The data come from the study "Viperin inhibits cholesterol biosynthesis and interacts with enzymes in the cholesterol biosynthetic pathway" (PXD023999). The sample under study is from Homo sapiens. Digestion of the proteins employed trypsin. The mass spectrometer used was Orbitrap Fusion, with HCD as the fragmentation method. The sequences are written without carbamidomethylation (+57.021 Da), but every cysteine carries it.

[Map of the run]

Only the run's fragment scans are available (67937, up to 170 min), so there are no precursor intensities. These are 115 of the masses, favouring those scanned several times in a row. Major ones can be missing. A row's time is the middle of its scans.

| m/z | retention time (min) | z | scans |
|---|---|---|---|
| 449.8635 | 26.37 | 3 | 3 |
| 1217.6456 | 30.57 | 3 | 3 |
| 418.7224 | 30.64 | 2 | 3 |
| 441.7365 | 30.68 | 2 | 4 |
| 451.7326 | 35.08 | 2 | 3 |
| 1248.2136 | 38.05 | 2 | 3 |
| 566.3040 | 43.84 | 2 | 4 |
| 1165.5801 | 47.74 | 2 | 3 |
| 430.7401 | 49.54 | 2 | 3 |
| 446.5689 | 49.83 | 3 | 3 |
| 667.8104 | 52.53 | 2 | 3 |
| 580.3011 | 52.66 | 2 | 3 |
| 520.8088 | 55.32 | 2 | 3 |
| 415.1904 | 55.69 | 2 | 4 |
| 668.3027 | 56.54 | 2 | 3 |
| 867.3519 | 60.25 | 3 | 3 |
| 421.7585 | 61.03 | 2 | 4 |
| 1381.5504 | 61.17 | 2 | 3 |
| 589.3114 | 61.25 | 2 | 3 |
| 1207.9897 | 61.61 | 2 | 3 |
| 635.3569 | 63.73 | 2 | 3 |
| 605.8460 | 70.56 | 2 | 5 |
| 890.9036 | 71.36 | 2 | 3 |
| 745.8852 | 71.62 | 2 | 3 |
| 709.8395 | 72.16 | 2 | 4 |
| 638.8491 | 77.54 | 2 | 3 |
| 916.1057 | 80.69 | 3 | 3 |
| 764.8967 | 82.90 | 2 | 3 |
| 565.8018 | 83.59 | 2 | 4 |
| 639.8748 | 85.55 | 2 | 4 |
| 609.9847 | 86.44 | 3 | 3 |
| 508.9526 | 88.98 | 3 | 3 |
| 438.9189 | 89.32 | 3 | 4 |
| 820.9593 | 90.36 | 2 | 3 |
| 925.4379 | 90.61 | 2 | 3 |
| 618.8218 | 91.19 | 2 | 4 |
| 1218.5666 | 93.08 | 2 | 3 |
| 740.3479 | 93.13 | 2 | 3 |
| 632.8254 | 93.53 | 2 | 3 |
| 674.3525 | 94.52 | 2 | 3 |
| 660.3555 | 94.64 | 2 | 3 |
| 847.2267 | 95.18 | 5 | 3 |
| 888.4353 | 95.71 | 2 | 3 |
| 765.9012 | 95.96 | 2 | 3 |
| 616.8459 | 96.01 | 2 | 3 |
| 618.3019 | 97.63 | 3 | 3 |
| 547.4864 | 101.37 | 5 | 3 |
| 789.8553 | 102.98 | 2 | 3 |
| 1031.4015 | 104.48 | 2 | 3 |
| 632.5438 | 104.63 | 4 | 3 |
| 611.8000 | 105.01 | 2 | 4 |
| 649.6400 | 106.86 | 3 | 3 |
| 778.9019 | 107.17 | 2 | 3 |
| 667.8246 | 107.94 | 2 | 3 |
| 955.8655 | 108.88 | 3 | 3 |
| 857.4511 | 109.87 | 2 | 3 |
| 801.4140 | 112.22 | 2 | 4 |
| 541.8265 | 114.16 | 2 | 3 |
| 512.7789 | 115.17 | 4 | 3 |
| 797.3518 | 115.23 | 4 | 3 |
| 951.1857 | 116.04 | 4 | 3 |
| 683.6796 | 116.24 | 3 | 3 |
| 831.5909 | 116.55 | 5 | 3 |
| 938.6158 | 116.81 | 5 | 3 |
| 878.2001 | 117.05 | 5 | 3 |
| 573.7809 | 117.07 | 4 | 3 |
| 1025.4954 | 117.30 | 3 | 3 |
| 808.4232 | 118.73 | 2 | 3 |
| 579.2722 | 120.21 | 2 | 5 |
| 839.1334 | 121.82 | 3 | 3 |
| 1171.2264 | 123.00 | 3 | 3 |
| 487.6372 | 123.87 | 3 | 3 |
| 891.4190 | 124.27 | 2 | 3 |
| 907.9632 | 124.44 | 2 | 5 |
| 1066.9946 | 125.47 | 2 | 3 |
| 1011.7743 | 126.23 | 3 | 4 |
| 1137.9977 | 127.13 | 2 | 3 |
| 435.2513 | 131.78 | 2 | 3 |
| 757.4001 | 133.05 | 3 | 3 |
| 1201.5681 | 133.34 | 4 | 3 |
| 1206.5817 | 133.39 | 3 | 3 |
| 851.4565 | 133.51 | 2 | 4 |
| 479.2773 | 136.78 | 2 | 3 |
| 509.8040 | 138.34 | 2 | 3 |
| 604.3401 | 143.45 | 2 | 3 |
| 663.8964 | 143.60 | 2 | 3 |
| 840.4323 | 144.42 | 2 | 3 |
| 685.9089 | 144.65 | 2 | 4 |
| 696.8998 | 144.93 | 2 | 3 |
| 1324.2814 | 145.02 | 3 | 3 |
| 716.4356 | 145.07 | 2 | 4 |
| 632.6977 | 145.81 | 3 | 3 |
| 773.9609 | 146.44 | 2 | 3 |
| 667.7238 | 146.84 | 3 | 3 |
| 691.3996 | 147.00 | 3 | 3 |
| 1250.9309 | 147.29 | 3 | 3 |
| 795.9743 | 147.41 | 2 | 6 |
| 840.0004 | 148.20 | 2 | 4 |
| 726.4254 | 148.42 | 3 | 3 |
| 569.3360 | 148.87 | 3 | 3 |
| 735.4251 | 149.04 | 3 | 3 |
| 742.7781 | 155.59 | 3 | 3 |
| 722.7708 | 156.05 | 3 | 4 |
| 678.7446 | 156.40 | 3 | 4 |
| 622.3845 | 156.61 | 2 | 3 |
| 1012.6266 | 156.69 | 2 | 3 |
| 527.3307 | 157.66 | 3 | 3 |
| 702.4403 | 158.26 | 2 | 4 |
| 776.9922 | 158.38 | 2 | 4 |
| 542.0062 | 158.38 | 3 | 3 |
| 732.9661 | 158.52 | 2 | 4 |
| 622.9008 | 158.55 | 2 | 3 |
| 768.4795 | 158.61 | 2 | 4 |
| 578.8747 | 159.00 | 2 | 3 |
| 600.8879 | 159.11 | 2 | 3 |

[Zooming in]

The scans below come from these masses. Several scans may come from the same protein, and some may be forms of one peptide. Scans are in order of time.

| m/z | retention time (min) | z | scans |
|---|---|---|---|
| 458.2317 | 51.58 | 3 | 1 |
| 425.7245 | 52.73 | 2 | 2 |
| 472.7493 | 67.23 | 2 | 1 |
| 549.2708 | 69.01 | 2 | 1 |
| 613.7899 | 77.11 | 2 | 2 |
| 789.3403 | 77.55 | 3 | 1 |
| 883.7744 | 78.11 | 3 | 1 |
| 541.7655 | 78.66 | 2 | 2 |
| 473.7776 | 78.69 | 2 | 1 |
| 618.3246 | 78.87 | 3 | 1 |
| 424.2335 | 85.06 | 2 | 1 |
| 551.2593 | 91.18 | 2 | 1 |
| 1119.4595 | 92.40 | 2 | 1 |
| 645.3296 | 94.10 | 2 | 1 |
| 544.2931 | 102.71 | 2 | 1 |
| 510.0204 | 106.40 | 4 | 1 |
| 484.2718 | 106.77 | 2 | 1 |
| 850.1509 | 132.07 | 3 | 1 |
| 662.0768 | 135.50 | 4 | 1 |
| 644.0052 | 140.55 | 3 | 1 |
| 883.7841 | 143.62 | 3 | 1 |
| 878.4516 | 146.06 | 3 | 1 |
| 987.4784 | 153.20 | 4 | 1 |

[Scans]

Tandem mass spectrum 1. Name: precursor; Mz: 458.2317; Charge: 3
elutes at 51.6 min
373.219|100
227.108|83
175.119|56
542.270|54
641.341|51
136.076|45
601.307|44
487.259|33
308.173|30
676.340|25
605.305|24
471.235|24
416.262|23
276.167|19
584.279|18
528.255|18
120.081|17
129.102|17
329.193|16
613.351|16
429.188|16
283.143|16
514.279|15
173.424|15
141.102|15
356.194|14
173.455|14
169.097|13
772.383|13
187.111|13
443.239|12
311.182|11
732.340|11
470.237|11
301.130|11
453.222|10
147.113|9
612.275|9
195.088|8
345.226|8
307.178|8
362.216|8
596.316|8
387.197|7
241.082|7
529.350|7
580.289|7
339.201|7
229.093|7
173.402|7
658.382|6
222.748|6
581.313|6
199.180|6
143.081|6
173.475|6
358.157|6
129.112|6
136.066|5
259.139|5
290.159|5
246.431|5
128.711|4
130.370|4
Matched peaks:
- y1, 175.119
- y2, 276.167
- y3, 373.219
- y3^2, 187.111
- y4, 487.259
- y5, 601.307
- y6, 732.340
- b3, 308.173
- b4, 471.235
- b5, 542.270
- b6, 641.341
- b7, 772.383
- y2-17, 259.139
- y3-17, 356.194
- y4-17, 470.237
- y5-17, 584.279
- y6-17^2, 358.157
- b3-18, 290.159
- b4-18, 453.222
- a4, 443.239
- a5, 514.279
- internal GH, 195.088
- internal NN, 229.093
- internal HY, 301.130
- internal GHYA, 429.188
- R immonium, 129.112
- Y immonium, 136.076
Candidate: LGHYAVMNNPTR
Match confidence: 99%
Source protein: Interleukin enhancer-binding factor 2 (ILF2, Q12905)

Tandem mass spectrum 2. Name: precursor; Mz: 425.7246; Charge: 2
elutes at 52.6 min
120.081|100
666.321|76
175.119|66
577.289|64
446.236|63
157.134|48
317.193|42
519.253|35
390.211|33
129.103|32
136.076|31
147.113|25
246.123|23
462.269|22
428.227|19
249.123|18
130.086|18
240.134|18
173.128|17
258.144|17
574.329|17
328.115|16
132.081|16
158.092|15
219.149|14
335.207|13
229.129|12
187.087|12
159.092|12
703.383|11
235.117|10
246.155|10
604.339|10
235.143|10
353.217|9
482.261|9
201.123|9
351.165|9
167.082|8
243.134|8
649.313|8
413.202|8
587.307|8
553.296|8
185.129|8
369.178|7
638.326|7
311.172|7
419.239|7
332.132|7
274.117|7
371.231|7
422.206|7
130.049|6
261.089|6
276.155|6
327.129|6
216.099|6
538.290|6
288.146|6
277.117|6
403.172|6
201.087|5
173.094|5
Matched peaks:
- y1, 175.119
- y2, 246.155
- y3, 317.193
- y4, 446.236
- y5, 574.329
- b2, 277.117
- y1-17, 158.092
- y2-17, 229.129
- y4-18, 428.227
- y6-18, 703.383
- a2, 249.123
- F immonium, 120.081
Candidate: EFKEAAR
Match confidence: 98%
Source protein: Homer protein homolog 1 (HOMER1, Q86YM7)

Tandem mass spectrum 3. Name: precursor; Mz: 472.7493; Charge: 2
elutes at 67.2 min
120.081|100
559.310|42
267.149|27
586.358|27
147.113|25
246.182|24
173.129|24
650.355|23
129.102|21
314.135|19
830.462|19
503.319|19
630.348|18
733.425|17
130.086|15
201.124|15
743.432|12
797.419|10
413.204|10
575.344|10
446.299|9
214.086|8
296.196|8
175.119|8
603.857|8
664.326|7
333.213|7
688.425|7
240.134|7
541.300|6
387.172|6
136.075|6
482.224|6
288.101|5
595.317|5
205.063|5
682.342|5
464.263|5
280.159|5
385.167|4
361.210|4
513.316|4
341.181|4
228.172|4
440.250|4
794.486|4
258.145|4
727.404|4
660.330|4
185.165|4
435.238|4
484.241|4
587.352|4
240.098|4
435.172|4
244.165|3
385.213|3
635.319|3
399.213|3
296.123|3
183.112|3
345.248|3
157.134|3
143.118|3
Matched peaks:
- y1, 147.113
- y2, 246.182
- y3, 345.248
- y4, 446.299
- y5, 503.319
- y6, 650.355
- y7, 797.419
- y7^2, 399.213
- y1-18, 129.102
- y1-17, 130.086
- y2-18, 228.172
- y6-64, 586.358
- y7-64, 733.425
- b6-64, 635.319
- a2, 267.149
- internal GTV-18, 240.134
- internal GTV, 258.145
- F immonium, 120.081
Candidate: FFM(ox)GTVVK
Match confidence: 99%
Source protein: Cytosolic phospholipase A2 (PLA2G4A, P47712)
Probably co-isolated: ISLAPTDVK, charge 2, m/z 472.28; its peaks: b2 201.124, y3 361.210, y5 559.310, y6 630.348, y7 743.432, y8 830.462

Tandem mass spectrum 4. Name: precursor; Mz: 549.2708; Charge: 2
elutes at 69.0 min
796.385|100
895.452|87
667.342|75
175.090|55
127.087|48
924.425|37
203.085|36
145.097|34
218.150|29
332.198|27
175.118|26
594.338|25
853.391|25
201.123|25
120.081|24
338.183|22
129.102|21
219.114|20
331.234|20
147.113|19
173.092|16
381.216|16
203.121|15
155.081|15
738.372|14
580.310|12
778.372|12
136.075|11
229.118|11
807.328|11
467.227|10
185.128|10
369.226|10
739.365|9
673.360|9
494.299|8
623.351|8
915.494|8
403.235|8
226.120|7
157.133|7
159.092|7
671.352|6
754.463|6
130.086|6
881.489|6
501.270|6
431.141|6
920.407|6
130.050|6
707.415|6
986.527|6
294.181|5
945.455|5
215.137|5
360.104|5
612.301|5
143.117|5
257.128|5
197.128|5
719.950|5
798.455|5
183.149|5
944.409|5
Matched peaks:
- y1, 175.118
- y2, 338.183
- y3, 467.227
- y4, 580.310
- y5, 667.342
- y6, 796.385
- y7, 895.452
- b2, 203.085
- y6-18, 778.372
- a2, 175.090
- internal SI, 201.123
- internal VE, 229.118
- Y immonium, 136.075
Candidate: AMVESIEYR
Match confidence: 99%
Source protein: Cytosolic phospholipase A2 (PLA2G4A, P47712)

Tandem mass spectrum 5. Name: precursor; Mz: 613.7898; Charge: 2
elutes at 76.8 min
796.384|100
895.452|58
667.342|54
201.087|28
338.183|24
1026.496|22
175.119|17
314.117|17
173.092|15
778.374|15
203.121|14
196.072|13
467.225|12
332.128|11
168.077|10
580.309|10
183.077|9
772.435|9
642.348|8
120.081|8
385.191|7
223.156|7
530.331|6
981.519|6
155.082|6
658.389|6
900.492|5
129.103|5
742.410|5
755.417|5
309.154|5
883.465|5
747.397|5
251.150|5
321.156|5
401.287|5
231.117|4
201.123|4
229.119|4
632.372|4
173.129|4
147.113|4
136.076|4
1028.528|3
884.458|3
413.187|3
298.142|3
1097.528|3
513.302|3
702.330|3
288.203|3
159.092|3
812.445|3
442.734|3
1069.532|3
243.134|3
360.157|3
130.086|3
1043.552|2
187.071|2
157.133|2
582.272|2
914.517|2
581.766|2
Compared with scan 4, the neutral mass is about 129.04 Da heavier. Shared peaks include that scan's y1, y2, y3, y4, y5, y6 and y7. Shifted by that mass: scan 4's b2 to 332.128 (b3 here).
Matched peaks:
- y1, 175.119
- y2, 338.183
- y3, 467.225
- y4, 580.309
- y5, 667.342
- y6, 796.384
- y7, 895.452
- y8, 1026.496
- y9, 1097.528
- b2, 201.087
- b3, 332.128
- y2-17, 321.156
- y6-18, 778.374
- b2-18, 183.077
- b3-18, 314.117
- b4-18, 413.187
- a2, 173.092
- internal SI-28, 173.129
- internal SI, 201.123
- internal MV-28, 203.121
- internal VE, 229.119
- internal MV, 231.117
- internal IE, 243.134
- internal MVE, 360.157
- Y immonium, 136.076
Candidate: EAMVESIEYR
Match confidence: 99%
Source protein: Cytosolic phospholipase A2 (PLA2G4A, P47712)
Probably co-isolated: KEIAAELGEQNQELIR, charge 3, m/z 614.33; its peaks: y2 288.203, y3 401.287, b5 513.302, y4 530.331, b6 642.348, y5 658.389, y6 772.435, y7 900.492

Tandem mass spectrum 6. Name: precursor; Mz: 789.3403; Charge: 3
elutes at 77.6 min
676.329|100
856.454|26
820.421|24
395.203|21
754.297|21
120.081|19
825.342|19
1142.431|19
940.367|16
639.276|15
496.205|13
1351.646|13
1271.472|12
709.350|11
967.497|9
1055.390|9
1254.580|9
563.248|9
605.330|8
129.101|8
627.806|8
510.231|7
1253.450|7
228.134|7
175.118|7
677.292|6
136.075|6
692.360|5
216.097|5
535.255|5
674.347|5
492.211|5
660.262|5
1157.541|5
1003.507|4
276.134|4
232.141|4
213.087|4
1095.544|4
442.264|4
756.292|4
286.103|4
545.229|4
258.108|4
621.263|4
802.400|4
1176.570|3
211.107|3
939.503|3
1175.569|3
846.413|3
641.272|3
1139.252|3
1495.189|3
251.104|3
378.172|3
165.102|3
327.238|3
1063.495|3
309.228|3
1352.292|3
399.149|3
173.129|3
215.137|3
Matched peaks:
- y1, 175.118
- y2, 232.141
- y3, 395.203
- y4, 510.231
- y5, 639.276
- y6, 754.297
- y7, 825.342
- y8, 940.367
- y9, 1055.390
- y10, 1142.431
- y11, 1271.472
- b3, 327.238
- b4, 442.264
- b5, 605.330
- b6, 692.360
- b7, 820.421
- b8, 967.497
- b9, 1095.544
- y3-17, 378.172
- y4-18, 492.211
- y5-18, 621.263
- y11-18, 1253.450
- b3-18, 309.228
- b6-18, 674.347
- b7-18, 802.400
- internal SQ, 216.097
- internal YS, 251.104
- internal QE, 258.108
- internal QF, 276.134
- F immonium, 120.081
- Y immonium, 136.075
Candidate: KVVDYSQFQESDDADEDYGR
Match confidence: 99%
Source protein: Nuclear ubiquitous casein and cyclin-dependent kinase substrate 1 (NUCKS1, Q9H1E3)

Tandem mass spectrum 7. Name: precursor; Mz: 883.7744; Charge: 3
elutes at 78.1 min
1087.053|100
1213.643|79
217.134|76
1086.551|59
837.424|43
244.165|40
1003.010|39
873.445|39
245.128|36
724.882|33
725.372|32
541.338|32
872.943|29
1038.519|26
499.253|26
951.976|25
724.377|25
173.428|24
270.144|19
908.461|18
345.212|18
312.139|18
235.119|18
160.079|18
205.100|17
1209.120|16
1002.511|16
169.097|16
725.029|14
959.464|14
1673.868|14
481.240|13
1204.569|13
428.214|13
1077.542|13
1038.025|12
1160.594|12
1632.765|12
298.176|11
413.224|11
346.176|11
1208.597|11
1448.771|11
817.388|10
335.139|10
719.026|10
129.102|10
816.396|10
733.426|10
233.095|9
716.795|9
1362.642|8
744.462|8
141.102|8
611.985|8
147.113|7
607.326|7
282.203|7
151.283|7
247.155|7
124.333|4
Matched peaks:
- y1, 147.113
- y2, 244.165
- y3, 345.212
- y5, 541.338
- y12, 1213.643
- y12^2, 607.326
- y14^2, 724.377
- y16, 1673.868
- y16^2, 837.424
- y17^2, 872.943
- y18^2, 908.461
- y19^2, 951.976
- y20^2, 1002.511
- y21^2, 1038.025
- y22^2, 1086.551
- y24^2, 1208.597
- b2, 233.095
- y1-18, 129.102
- y22-18^2, 1077.542
- b3-18, 312.139
- a2, 205.100
- internal PAT, 270.144
- internal PVT, 298.176
- internal TPF, 346.176
- internal PATSA, 428.214
- internal PATSAA, 499.253
- y14^2 M+1, 724.882
- y17^2 M+1, 873.445
- y20^2 M+1, 1003.010
- y21^2 M+1, 1038.519
- y22^2 M+1, 1087.053
Candidate: MTPFPATSAAPEPHPSTSTAQPVTPK via the M+1 peak
Match confidence: 90%
Source protein: Mediator of DNA damage checkpoint protein 1 (MDC1, Q14676)

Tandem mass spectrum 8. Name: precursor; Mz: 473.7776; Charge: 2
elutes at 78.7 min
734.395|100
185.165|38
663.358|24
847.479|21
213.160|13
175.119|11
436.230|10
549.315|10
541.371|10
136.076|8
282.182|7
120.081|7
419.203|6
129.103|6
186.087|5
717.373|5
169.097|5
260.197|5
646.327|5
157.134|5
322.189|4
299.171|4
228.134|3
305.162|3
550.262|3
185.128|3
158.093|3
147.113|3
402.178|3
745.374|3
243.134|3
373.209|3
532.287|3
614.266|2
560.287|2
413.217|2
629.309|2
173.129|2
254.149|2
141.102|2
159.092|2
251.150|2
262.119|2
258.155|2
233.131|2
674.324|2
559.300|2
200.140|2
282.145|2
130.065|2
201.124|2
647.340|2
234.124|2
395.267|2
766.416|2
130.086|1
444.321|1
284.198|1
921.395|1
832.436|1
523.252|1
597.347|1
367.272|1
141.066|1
Matched peaks:
- y1, 175.119
- y2, 322.189
- y3, 436.230
- y4, 549.315
- y5, 663.358
- y6, 734.395
- y7, 847.479
- b2, 213.160
- b3, 284.198
- y1-17, 158.093
- y2-17, 305.162
- y3-17, 419.203
- y4-17, 532.287
- y5-17, 646.327
- y6-17, 717.373
- a2, 185.165
- internal LA-28, 157.134
- internal LA, 185.128
- internal AN, 186.087
- internal NI-28, 200.140
- internal NI, 228.134
- internal NF-28, 234.124
- internal NF, 262.119
- internal LAN, 299.171
- internal ANIN, 413.217
- F immonium, 120.081
Candidate: VLANINFR
Match confidence: 99%
Source protein: Cytosolic phospholipase A2 (PLA2G4A, P47712)

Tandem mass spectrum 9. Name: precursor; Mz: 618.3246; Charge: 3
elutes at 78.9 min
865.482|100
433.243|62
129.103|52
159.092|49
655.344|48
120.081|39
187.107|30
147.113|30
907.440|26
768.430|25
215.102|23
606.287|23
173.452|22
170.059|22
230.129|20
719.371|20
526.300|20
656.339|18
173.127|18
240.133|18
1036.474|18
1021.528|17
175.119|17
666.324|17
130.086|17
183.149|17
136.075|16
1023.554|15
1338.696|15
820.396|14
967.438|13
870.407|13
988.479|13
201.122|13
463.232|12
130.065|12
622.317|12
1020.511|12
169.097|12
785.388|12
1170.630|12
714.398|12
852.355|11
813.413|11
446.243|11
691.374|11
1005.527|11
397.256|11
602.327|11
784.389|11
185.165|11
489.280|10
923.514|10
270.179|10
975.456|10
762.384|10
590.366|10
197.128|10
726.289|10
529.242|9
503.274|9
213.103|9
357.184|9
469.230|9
Matched peaks:
- y1, 147.113
- y3, 397.256
- y4, 526.300
- y5, 655.344
- y6, 768.430
- y7, 865.482
- y7^2, 433.243
- y9, 1023.554
- y10, 1170.630
- y12, 1338.696
- b9, 988.479
- y1-18, 129.103
- y1-17, 130.086
- y9-18, 1005.527
- y9-18^2, 503.274
- b6-17, 666.324
- b8-17, 870.407
- a2, 230.129
- internal PA, 169.097
- internal PLEE, 469.230
- internal PLEEH, 606.287
- internal PLEEHL, 719.371
- F immonium, 120.081
- W immonium, 159.092
Candidate: WAEKPAFGTPLEEHLK
Match confidence: 99%
Source protein: Rho GTPase-activating protein 17 (ARHGAP17, Q68EM7)

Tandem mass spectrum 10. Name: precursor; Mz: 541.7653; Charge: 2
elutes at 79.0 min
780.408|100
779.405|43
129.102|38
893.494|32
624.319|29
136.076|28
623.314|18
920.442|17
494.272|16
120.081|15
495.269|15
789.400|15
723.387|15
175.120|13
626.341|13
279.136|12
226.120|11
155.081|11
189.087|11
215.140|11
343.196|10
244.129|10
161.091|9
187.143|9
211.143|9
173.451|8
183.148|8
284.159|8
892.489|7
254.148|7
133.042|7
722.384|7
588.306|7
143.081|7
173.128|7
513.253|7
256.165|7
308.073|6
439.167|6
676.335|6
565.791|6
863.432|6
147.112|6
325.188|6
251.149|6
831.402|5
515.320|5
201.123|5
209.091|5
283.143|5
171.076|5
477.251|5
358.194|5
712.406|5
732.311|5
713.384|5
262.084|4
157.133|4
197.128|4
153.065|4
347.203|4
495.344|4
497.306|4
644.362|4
Matched peaks:
- y2, 279.136
- y3, 439.167
- b2, 244.129
- b3, 343.196
- b6, 644.362
- y2-64, 215.140
- y6-64, 676.335
- b2-18, 226.120
- b3-18, 325.188
- C(cam) immonium, 133.042
Candidate: DKVSLTCM(ox)I
Match confidence: 50%

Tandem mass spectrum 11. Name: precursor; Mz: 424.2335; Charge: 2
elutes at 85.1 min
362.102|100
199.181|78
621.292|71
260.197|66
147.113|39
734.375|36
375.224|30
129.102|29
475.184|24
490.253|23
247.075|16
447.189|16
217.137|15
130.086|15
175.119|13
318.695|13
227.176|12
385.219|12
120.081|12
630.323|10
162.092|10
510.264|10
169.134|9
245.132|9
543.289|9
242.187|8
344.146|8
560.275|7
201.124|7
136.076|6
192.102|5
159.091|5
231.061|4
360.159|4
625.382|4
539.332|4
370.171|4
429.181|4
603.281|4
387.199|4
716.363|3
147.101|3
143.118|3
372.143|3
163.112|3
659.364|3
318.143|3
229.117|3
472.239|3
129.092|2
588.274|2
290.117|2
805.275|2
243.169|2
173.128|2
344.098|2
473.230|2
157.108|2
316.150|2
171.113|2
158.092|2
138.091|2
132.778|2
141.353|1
Matched peaks:
- y1, 147.113
- y2, 260.197
- y3, 375.224
- y4, 490.253
- y5, 621.292
- y6, 734.375
- b2, 227.176
- b5, 588.274
- y1-18, 129.102
- y1-17, 130.086
- y2-18, 242.187
- y2-17, 243.169
- y4-18, 472.239
- y4-17, 473.230
- y5-18, 603.281
- y6-18, 716.363
- a2, 199.181
- a5, 560.275
- internal DL-28, 201.124
- internal LM-28, 217.137
- internal DL, 229.117
- internal DD, 231.061
- internal LM, 245.132
- internal MD, 247.075
- internal DDL, 344.146
- internal LMD, 360.159
- internal MDD, 362.102
- internal LMDD, 475.184
Candidate: LLMDDLK
Match confidence: 99%
Source protein: Long-chain-fatty-acid--CoA ligase 1 (ACSL1, P33121)

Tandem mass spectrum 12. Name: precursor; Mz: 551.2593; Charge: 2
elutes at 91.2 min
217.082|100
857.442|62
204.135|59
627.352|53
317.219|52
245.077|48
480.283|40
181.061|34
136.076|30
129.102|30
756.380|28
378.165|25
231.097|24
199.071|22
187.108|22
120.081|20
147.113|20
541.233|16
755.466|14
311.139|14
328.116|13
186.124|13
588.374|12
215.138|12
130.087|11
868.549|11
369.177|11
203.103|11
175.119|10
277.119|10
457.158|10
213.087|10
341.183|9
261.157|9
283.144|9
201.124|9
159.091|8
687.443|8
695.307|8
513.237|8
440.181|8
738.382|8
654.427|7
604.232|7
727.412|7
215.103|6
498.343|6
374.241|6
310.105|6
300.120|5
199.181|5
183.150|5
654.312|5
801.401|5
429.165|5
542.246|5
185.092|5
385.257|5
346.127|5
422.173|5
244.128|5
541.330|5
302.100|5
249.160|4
Matched peaks:
- y1, 147.113
- y2, 204.135
- y3, 317.219
- y4, 480.283
- y5, 627.352
- y7, 857.442
- b2, 245.077
- b3, 346.127
- y1-18, 129.102
- y1-17, 130.087
- y2-18, 186.124
- y2-17, 187.108
- y6-18, 738.382
- b3-18, 328.116
- b4-18, 457.158
- b5-18, 604.232
- a2, 217.082
- internal ET-28, 203.103
- internal ET-18, 213.087
- internal ET, 231.097
- internal EF, 277.119
- internal FY-28, 283.144
- internal FY, 311.139
- internal TEF, 378.165
- internal EFY-18, 422.173
- internal EFY, 440.181
- internal TEFY, 541.233
- F immonium, 120.081
- Y immonium, 136.076
Candidate: DETEFYLGK
Match confidence: 99%
Source protein: Large ribosomal subunit protein eL33 (RPL35A, P18077)

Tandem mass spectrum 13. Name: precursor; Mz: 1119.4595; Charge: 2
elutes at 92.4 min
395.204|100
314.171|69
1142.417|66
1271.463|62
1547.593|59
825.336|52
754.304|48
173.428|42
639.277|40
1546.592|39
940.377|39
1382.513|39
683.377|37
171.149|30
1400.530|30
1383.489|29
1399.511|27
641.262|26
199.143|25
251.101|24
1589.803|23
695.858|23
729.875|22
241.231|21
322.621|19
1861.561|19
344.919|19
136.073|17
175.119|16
Relative to scan 6, this peptide measures about 128.09 Da lighter. The peaks in common include scan 6's y1, y3, y5, y6, y7, y8, y10 and y11. Shifted by that mass: that scan's b3 to 199.143 (b2 here), b4 to 314.171 (b3 here).
Matched peaks:
- y1, 175.119
- y3, 395.204
- y5, 639.277
- y6, 754.304
- y7, 825.336
- y8, 940.377
- y10, 1142.417
- y11, 1271.463
- y12, 1399.511
- y13, 1546.592
- b2, 199.143
- b3, 314.171
- y12-17, 1382.513
- a2, 171.149
- internal YS, 251.101
- Y immonium, 136.073
- y13 M+1, 1547.593
Candidate: VVDYSQFQESDDADEDYGR
Match confidence: 99%
Source protein: Nuclear ubiquitous casein and cyclin-dependent kinase substrate 1 (NUCKS1, Q9H1E3)

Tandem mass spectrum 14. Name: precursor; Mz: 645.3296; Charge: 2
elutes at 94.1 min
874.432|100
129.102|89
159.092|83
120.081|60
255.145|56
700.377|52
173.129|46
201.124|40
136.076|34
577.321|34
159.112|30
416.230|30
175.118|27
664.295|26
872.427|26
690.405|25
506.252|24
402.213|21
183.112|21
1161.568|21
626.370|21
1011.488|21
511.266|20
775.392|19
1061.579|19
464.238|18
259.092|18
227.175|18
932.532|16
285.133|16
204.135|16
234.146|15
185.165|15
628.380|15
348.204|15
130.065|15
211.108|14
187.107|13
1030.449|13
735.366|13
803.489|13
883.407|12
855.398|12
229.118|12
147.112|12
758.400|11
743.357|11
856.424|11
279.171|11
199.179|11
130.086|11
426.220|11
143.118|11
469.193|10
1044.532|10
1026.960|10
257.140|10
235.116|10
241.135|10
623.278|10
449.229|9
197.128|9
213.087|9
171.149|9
Matched peaks:
- y2, 279.171
- y3, 416.230
- y5, 626.370
- y9, 1161.568
- b5, 664.295
- b7, 874.432
- b8, 1011.488
- b8^2, 506.252
- y7-18^2, 426.220
- b7-18, 856.424
- internal PLH, 348.204
- F immonium, 120.081
- Y immonium, 136.076
Candidate: KYEENPLHFL
Match confidence: 55%
Source protein: Cytosolic phospholipase A2 (PLA2G4A, P47712), if the peptide is right

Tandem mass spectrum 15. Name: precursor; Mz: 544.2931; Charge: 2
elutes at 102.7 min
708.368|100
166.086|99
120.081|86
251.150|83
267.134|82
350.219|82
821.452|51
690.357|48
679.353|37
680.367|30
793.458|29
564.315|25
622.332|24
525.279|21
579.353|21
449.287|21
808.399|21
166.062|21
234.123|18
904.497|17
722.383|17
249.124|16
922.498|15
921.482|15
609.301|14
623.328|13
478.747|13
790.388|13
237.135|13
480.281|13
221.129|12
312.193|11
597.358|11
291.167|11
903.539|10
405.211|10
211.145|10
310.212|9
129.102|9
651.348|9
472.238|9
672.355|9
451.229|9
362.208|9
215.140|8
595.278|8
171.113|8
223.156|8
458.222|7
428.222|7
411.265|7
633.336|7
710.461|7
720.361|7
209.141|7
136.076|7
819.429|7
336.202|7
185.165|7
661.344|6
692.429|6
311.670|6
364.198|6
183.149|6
Matched peaks:
- y1, 166.086
- y2, 267.134
- b2, 251.150
- b3, 350.219
- b4, 449.287
- b5, 564.315
- b6, 651.348
- b7, 708.368
- b8, 821.452
- b9, 922.498
- y2-18, 249.124
- y3-18, 362.208
- y7-18, 720.361
- y8-18, 819.429
- y9-18^2, 478.747
- b6-18, 633.336
- b7-18, 690.357
- b9-18, 904.497
- a2, 223.156
- a8, 793.458
- internal GL, 171.113
- internal HV-28, 209.141
- internal LT, 215.140
- internal HV, 237.135
- internal HVV, 336.202
- internal HVVD, 451.229
- F immonium, 120.081
Candidate: IHVVDSGLTF
Match confidence: 99%
Source protein: Cytosolic phospholipase A2 (PLA2G4A, P47712)

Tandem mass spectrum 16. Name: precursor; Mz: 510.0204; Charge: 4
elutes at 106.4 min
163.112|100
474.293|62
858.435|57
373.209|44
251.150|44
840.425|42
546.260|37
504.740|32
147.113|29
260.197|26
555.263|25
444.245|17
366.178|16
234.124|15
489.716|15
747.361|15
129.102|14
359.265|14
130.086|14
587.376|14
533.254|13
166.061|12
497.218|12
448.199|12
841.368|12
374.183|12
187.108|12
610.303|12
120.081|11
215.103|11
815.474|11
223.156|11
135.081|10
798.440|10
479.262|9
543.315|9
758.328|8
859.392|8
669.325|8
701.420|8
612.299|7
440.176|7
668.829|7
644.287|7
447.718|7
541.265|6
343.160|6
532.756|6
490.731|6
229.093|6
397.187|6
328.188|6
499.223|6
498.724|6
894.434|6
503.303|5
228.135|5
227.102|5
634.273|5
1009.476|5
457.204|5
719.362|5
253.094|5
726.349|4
Matched peaks:
- y1, 147.113
- y2, 260.197
- y3, 359.265
- y4, 474.293
- y5, 587.376
- y6, 701.420
- b2, 251.150
- b3, 366.178
- b4, 479.262
- b5, 610.303
- b6, 747.361
- b6^2, 374.183
- b7, 894.434
- b7^2, 447.718
- b8^2, 504.740
- b9^2, 555.263
- b11^2, 668.829
- y1-18, 129.102
- y1-17, 130.086
- y7-17, 798.440
- b9-18^2, 546.260
- a2, 223.156
- a6, 719.362
- internal DV-28, 187.108
- internal DV, 215.103
- internal LN, 228.135
- internal NN, 229.093
- internal HD, 253.094
- internal IDV, 328.188
- internal NID, 343.160
- internal NNID, 457.204
- internal HDLM, 497.218
- F immonium, 120.081
- b11^2 M+1, 669.325
Candidate: LHDLMHFNTLNNIDVIK
Match confidence: 99%
Source protein: Cytosolic phospholipase A2 (PLA2G4A, P47712)

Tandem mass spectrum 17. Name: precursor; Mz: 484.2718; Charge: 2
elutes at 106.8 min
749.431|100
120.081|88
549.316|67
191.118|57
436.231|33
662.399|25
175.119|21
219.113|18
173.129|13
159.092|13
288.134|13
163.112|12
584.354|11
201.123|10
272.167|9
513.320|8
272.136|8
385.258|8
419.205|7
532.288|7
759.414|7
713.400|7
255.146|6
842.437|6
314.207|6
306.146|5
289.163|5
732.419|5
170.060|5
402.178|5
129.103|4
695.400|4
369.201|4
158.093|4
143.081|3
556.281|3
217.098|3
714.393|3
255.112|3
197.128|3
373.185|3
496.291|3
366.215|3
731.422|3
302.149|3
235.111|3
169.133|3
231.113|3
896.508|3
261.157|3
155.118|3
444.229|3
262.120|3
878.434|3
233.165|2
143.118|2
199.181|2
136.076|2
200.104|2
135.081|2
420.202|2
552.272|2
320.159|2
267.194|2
Matched peaks:
- y1, 175.119
- y2, 289.163
- y3, 436.231
- y4, 549.316
- y5, 662.399
- y6, 749.431
- y7, 896.508
- b2, 219.113
- b3, 306.146
- y1-17, 158.093
- y2-17, 272.136
- y3-17, 419.205
- y4-17, 532.288
- y6-18, 731.422
- y6-18^2, 366.215
- b3-18, 288.134
- a2, 191.118
- internal SI-28, 173.129
- internal SI, 201.123
- internal FN, 262.120
- internal SIL, 314.207
- F immonium, 120.081
Candidate: AFSILFNR
Match confidence: 99%
Source protein: Cytosolic phospholipase A2 (PLA2G4A, P47712)

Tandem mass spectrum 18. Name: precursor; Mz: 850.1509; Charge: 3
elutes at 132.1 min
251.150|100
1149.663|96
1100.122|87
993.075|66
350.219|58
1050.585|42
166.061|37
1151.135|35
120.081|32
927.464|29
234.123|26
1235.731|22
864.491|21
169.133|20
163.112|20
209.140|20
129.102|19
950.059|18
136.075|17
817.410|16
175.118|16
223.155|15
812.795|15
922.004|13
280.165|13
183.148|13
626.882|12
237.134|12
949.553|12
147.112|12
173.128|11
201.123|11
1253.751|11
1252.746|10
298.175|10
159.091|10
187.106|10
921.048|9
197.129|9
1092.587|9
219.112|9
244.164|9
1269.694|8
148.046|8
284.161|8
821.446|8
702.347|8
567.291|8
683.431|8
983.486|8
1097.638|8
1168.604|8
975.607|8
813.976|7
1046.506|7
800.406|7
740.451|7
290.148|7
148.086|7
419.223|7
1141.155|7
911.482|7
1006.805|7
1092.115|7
Against scan 15, this peptide measures about 1460.86 Da heavier. Recurring here: scan 15's b2, b3 and b8.
Matched peaks:
- y1, 175.118
- y10, 1252.746
- y10^2, 626.882
- y11^2, 683.431
- y12^2, 740.451
- y13^2, 813.976
- y14^2, 864.491
- y15^2, 921.048
- y16^2, 949.553
- y17^2, 993.075
- y18^2, 1050.585
- y19^2, 1100.122
- y20^2, 1149.663
- b2, 251.150
- b3, 350.219
- b8, 821.446
- y8-17, 975.607
- y10-17, 1235.731
- y20-17^2, 1141.155
- a2, 223.155
- internal HV-28, 209.140
- internal HV, 237.134
- F immonium, 120.081
- Y immonium, 136.075
- y16^2 M+1, 950.059
- y10 M+1, 1253.751
Candidate: IHVVDSGLTFNLPYPLILRPQR
Match confidence: 99%
Source protein: Cytosolic phospholipase A2 (PLA2G4A, P47712)

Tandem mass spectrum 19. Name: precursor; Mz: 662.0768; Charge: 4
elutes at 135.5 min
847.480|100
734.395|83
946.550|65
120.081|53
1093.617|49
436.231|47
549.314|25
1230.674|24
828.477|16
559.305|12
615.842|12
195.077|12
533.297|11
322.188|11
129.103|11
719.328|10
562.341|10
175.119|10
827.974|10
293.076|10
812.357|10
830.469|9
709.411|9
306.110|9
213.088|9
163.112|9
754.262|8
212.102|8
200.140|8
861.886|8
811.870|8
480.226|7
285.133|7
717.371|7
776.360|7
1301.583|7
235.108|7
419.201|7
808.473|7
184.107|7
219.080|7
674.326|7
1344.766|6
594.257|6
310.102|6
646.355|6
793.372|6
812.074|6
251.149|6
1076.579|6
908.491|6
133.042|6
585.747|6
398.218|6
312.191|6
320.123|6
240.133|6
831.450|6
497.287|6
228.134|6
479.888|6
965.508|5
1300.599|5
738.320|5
Relative to scan 8, this peptide measures about 1698.74 Da heavier. The peaks in common include that scan's y1, y2, y3, y4, y6 and y7.
Matched peaks:
- y1, 175.119
- y2, 322.188
- y3, 436.231
- y4, 549.314
- y6, 734.395
- y7, 847.480
- y8, 946.550
- y9, 1093.617
- y10, 1230.674
- y10^2, 615.842
- y14^2, 827.974
- y16^2, 965.508
- b2, 213.088
- y3-17, 419.201
- y6-17, 717.371
- b2-18, 195.077
- b3-18, 310.102
- internal NI-28, 200.140
- internal NI, 228.134
- internal IH, 251.149
- internal HF, 285.133
- internal PTI, 312.191
- internal IHF, 398.218
- internal IHFV, 497.287
- F immonium, 120.081
- C(cam) immonium, 133.042
- y14^2 M+1, 828.477
Candidate: N(deam)PDMEKDCPTIIHFVLANINFR
Match confidence: 65%
Source protein: Cytosolic phospholipase A2 (PLA2G4A, P47712), if the peptide is right

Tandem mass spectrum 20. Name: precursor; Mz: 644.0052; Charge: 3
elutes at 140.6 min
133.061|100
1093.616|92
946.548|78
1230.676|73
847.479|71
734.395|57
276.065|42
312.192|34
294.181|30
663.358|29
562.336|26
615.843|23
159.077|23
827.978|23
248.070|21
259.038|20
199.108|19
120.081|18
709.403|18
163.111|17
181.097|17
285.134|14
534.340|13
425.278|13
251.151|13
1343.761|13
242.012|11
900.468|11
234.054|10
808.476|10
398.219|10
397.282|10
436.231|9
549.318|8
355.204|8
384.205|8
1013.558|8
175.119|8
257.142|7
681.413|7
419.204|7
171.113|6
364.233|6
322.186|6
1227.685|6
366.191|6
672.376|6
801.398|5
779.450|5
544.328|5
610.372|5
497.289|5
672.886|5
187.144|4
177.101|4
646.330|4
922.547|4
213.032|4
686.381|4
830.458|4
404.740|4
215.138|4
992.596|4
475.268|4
Relative to scan 8, this peptide measures about 983.45 Da heavier. Recurring here: that scan's y1, y2, y3, y4, y5, y6 and y7.
Matched peaks:
- y1, 175.119
- y2, 322.186
- y3, 436.231
- y4, 549.318
- y5, 663.358
- y6, 734.395
- y7, 847.479
- y8, 946.548
- y9, 1093.616
- y10, 1230.676
- y10^2, 615.843
- y11, 1343.761
- y13^2, 779.450
- y14^2, 827.978
- b2, 276.065
- b7^2, 419.204
- y5-17, 646.330
- y7-17, 830.458
- a2, 248.070
- internal PT-28, 171.113
- internal PT-18, 181.097
- internal TI-28, 187.144
- internal PT, 199.108
- internal TI, 215.138
- internal IH, 251.151
- internal HF-28, 257.142
- internal HF, 285.134
- internal PTI-18, 294.181
- internal PTI, 312.192
- internal IIH, 364.233
- internal HFV, 384.205
- internal IHF, 398.219
- internal PTII, 425.278
- internal IHFV, 497.289
- internal PTIIH, 562.336
- internal PTIIHF, 709.403
- F immonium, 120.081
Candidate: DCPTIIHFVLANINFR
Match confidence: 99%
Source protein: Cytosolic phospholipase A2 (PLA2G4A, P47712)

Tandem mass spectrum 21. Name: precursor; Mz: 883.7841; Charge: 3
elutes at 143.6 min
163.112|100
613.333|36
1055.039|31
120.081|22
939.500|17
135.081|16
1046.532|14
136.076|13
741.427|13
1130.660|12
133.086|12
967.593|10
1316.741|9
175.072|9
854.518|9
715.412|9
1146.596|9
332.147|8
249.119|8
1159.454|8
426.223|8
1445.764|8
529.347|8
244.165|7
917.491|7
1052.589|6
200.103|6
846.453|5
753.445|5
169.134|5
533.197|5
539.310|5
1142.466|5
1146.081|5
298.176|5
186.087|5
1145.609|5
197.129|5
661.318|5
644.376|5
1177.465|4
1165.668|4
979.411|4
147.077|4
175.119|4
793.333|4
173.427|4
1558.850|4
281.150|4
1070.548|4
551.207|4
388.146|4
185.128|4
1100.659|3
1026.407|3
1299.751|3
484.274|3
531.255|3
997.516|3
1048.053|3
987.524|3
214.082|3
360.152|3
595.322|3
Matched peaks:
- y1, 175.119
- y3, 426.223
- y4, 539.310
- y6, 753.445
- y8, 939.500
- y9, 1052.589
- y10, 1165.668
- y20^2, 1145.609
- b2, 175.072
- b4, 360.152
- b3-18, 214.082
- a2, 147.077
- F immonium, 120.081
Candidate: SSGQPVTFTDIFGM(ox)LIGETLIHNR
Match confidence: 90%
Source protein: Cytosolic phospholipase A2 (PLA2G4A, P47712)
Probably co-isolated: LALADAGDTVEDANFVEAMADAGILR, charge 3, m/z 883.43; its peaks: b2 185.128, y5 529.347, y6 644.376, y7 715.412, y8 846.453, y9 917.491, y10 1046.532

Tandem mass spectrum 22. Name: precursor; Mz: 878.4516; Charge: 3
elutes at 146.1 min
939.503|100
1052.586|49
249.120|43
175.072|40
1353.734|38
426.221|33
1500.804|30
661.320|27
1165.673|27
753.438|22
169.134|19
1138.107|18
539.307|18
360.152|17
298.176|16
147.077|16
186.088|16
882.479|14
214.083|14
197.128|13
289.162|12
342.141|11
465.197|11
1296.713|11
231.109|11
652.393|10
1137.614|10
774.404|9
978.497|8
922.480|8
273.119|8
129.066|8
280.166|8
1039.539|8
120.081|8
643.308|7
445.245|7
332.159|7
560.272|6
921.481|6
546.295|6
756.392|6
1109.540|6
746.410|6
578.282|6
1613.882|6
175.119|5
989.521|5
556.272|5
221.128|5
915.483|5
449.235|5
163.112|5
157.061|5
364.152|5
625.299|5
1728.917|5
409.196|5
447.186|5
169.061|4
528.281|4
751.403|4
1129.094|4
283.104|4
Compared with scan 21, the neutral mass is about 16.00 Da lighter. Shared peaks include scan 21's b4, y1, y3, y4, y6, y8, y9 and y10.
Matched peaks:
- y1, 175.119
- y2, 289.162
- y3, 426.221
- y4, 539.307
- y5, 652.393
- y6, 753.438
- y7, 882.479
- y8, 939.503
- y9, 1052.586
- y10, 1165.673
- y11, 1296.713
- y12, 1353.734
- y13, 1500.804
- y14, 1613.882
- y15, 1728.917
- y16^2, 915.483
- y18^2, 1039.539
- b2, 175.072
- b4, 360.152
- b6, 556.272
- y3-17, 409.196
- y8-17, 922.480
- y20-17^2, 1129.094
- b2-18, 157.061
- b3-18, 214.083
- b4-18, 342.141
- a2, 147.077
- a4, 332.159
- a6, 528.281
- internal PV-28, 169.134
- internal GQ, 186.088
- internal PV, 197.128
- internal SGQ, 273.119
- internal PVT-18, 280.166
- internal PVT, 298.176
- internal FTD, 364.152
- internal PVTF, 445.245
- internal TFTD, 465.197
- internal PVTFT, 546.295
- internal PVTFTD, 661.320
- F immonium, 120.081
Candidate: SSGQPVTFTDIFGMLIGETLIHNR
Match confidence: 99%
Source protein: Cytosolic phospholipase A2 (PLA2G4A, P47712)

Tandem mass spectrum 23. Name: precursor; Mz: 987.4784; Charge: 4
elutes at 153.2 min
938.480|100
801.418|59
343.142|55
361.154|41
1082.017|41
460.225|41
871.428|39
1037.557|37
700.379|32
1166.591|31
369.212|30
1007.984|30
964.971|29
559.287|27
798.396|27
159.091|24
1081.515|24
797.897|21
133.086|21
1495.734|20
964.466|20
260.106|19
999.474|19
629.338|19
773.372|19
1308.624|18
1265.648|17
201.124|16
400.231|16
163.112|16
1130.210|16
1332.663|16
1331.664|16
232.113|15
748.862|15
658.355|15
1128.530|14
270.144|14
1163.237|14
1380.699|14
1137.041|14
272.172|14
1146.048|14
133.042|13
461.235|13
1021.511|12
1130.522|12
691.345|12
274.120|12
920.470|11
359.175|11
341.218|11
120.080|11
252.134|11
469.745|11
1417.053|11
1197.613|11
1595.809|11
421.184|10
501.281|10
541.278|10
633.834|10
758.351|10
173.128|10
Matched peaks:
- y2, 272.172
- y3, 400.231
- y4, 501.281
- y5, 629.338
- y6, 700.379
- y7, 801.418
- y8, 938.480
- y8^2, 469.745
- y9, 1037.557
- y10, 1166.591
- y11, 1265.648
- y12, 1380.699
- y13, 1495.734
- y14^2, 797.897
- y15^2, 871.428
- y16^2, 964.466
- y17^2, 1007.984
- y18^2, 1081.515
- y19^2, 1146.048
- y22^2, 1308.624
- y29^3, 1130.210
- y30^3, 1163.237
- b2, 201.124
- b3, 361.154
- b4, 460.225
- b5, 559.287
- b6, 658.355
- b7, 773.372
- b12, 1331.664
- y8-18, 920.470
- y8-17^2, 461.235
- y17-17^2, 999.474
- y19-18^2, 1137.041
- b3-18, 343.142
- b5-18, 541.278
- a2, 173.128
- internal CV-28, 232.113
- internal CV, 260.106
- internal SW, 274.120
- internal CVV, 359.175
- F immonium, 120.080
- C(cam) immonium, 133.042
- W immonium, 159.091
- y14^2 M+1, 798.396
- y16^2 M+1, 964.971
- y18^2 M+1, 1082.017
- b12 M+1, 1332.663
Candidate: VTCVVVDISKDDPEVQ(deam)FSWFVDDVEVHTAQTQPR
Match confidence: 80%
Other candidates: VTCVVVDISKDDPEVQFSWFVDDVEVHTAQTQPR via the M+1 peak, 10%
Deamidation and a 13C precursor both add about 1 Da.

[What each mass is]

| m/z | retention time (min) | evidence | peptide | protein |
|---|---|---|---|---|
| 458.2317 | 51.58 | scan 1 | LGHYAVMNNPTR | ILF2 |
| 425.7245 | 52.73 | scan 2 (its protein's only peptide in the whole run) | EFKEAAR | HOMER1 (rests on one peptide) |
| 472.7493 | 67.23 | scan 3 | FFM(ox)GTVVK | PLA2G4A |
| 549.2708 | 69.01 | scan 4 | AMVESIEYR | PLA2G4A |
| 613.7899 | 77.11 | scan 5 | EAMVESIEYR | PLA2G4A |
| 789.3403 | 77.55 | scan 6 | KVVDYSQFQESDDADEDYGR | NUCKS1 |
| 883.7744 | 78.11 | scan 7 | MTPFPATSAAPEPHPSTSTAQPVTPK via the M+1 peak | MDC1 |
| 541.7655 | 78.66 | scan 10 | DKVSLTCM(ox)I (uncertain) | - |
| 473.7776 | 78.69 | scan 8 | VLANINFR | PLA2G4A |
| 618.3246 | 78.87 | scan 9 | WAEKPAFGTPLEEHLK | ARHGAP17 |
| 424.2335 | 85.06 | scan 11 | LLMDDLK | ACSL1 |
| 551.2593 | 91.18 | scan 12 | DETEFYLGK | RPL35A |
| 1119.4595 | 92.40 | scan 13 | VVDYSQFQESDDADEDYGR | NUCKS1 |
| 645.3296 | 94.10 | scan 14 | KYEENPLHFL (uncertain) | PLA2G4A, if the peptide is right |
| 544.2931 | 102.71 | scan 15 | IHVVDSGLTF | PLA2G4A |
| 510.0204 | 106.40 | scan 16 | LHDLMHFNTLNNIDVIK | PLA2G4A |
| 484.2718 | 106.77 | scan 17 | AFSILFNR | PLA2G4A |
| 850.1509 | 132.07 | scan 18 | IHVVDSGLTFNLPYPLILRPQR | PLA2G4A |
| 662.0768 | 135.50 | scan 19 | N(deam)PDMEKDCPTIIHFVLANINFR (uncertain) | PLA2G4A, if the peptide is right |
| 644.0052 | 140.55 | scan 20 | DCPTIIHFVLANINFR | PLA2G4A |
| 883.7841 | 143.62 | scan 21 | SSGQPVTFTDIFGM(ox)LIGETLIHNR | PLA2G4A |
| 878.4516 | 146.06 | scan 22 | SSGQPVTFTDIFGMLIGETLIHNR | PLA2G4A |
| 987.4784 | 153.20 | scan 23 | VTCVVVDISKDDPEVQ(deam)FSWFVDDVEVHTAQTQPR (uncertain) | - |

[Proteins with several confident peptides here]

- Scans 3, 4, 5, 8, 15, 16, 17, 18, 20, 21 and 22: 10 peptides of Cytosolic phospholipase A2 (PLA2G4A, P47712). These scans cover residues 284-307, 372-379, 396-403, 545-566, 633-648 and 693-719 of its 749 residues. Scans 14 and 19 may belong here too.
- Scans 6 and 13: 2 peptides of Nuclear ubiquitous casein and cyclin-dependent kinase substrate 1 (NUCKS1, Q9H1E3). These scans cover residues 9-28 of its 243 residues.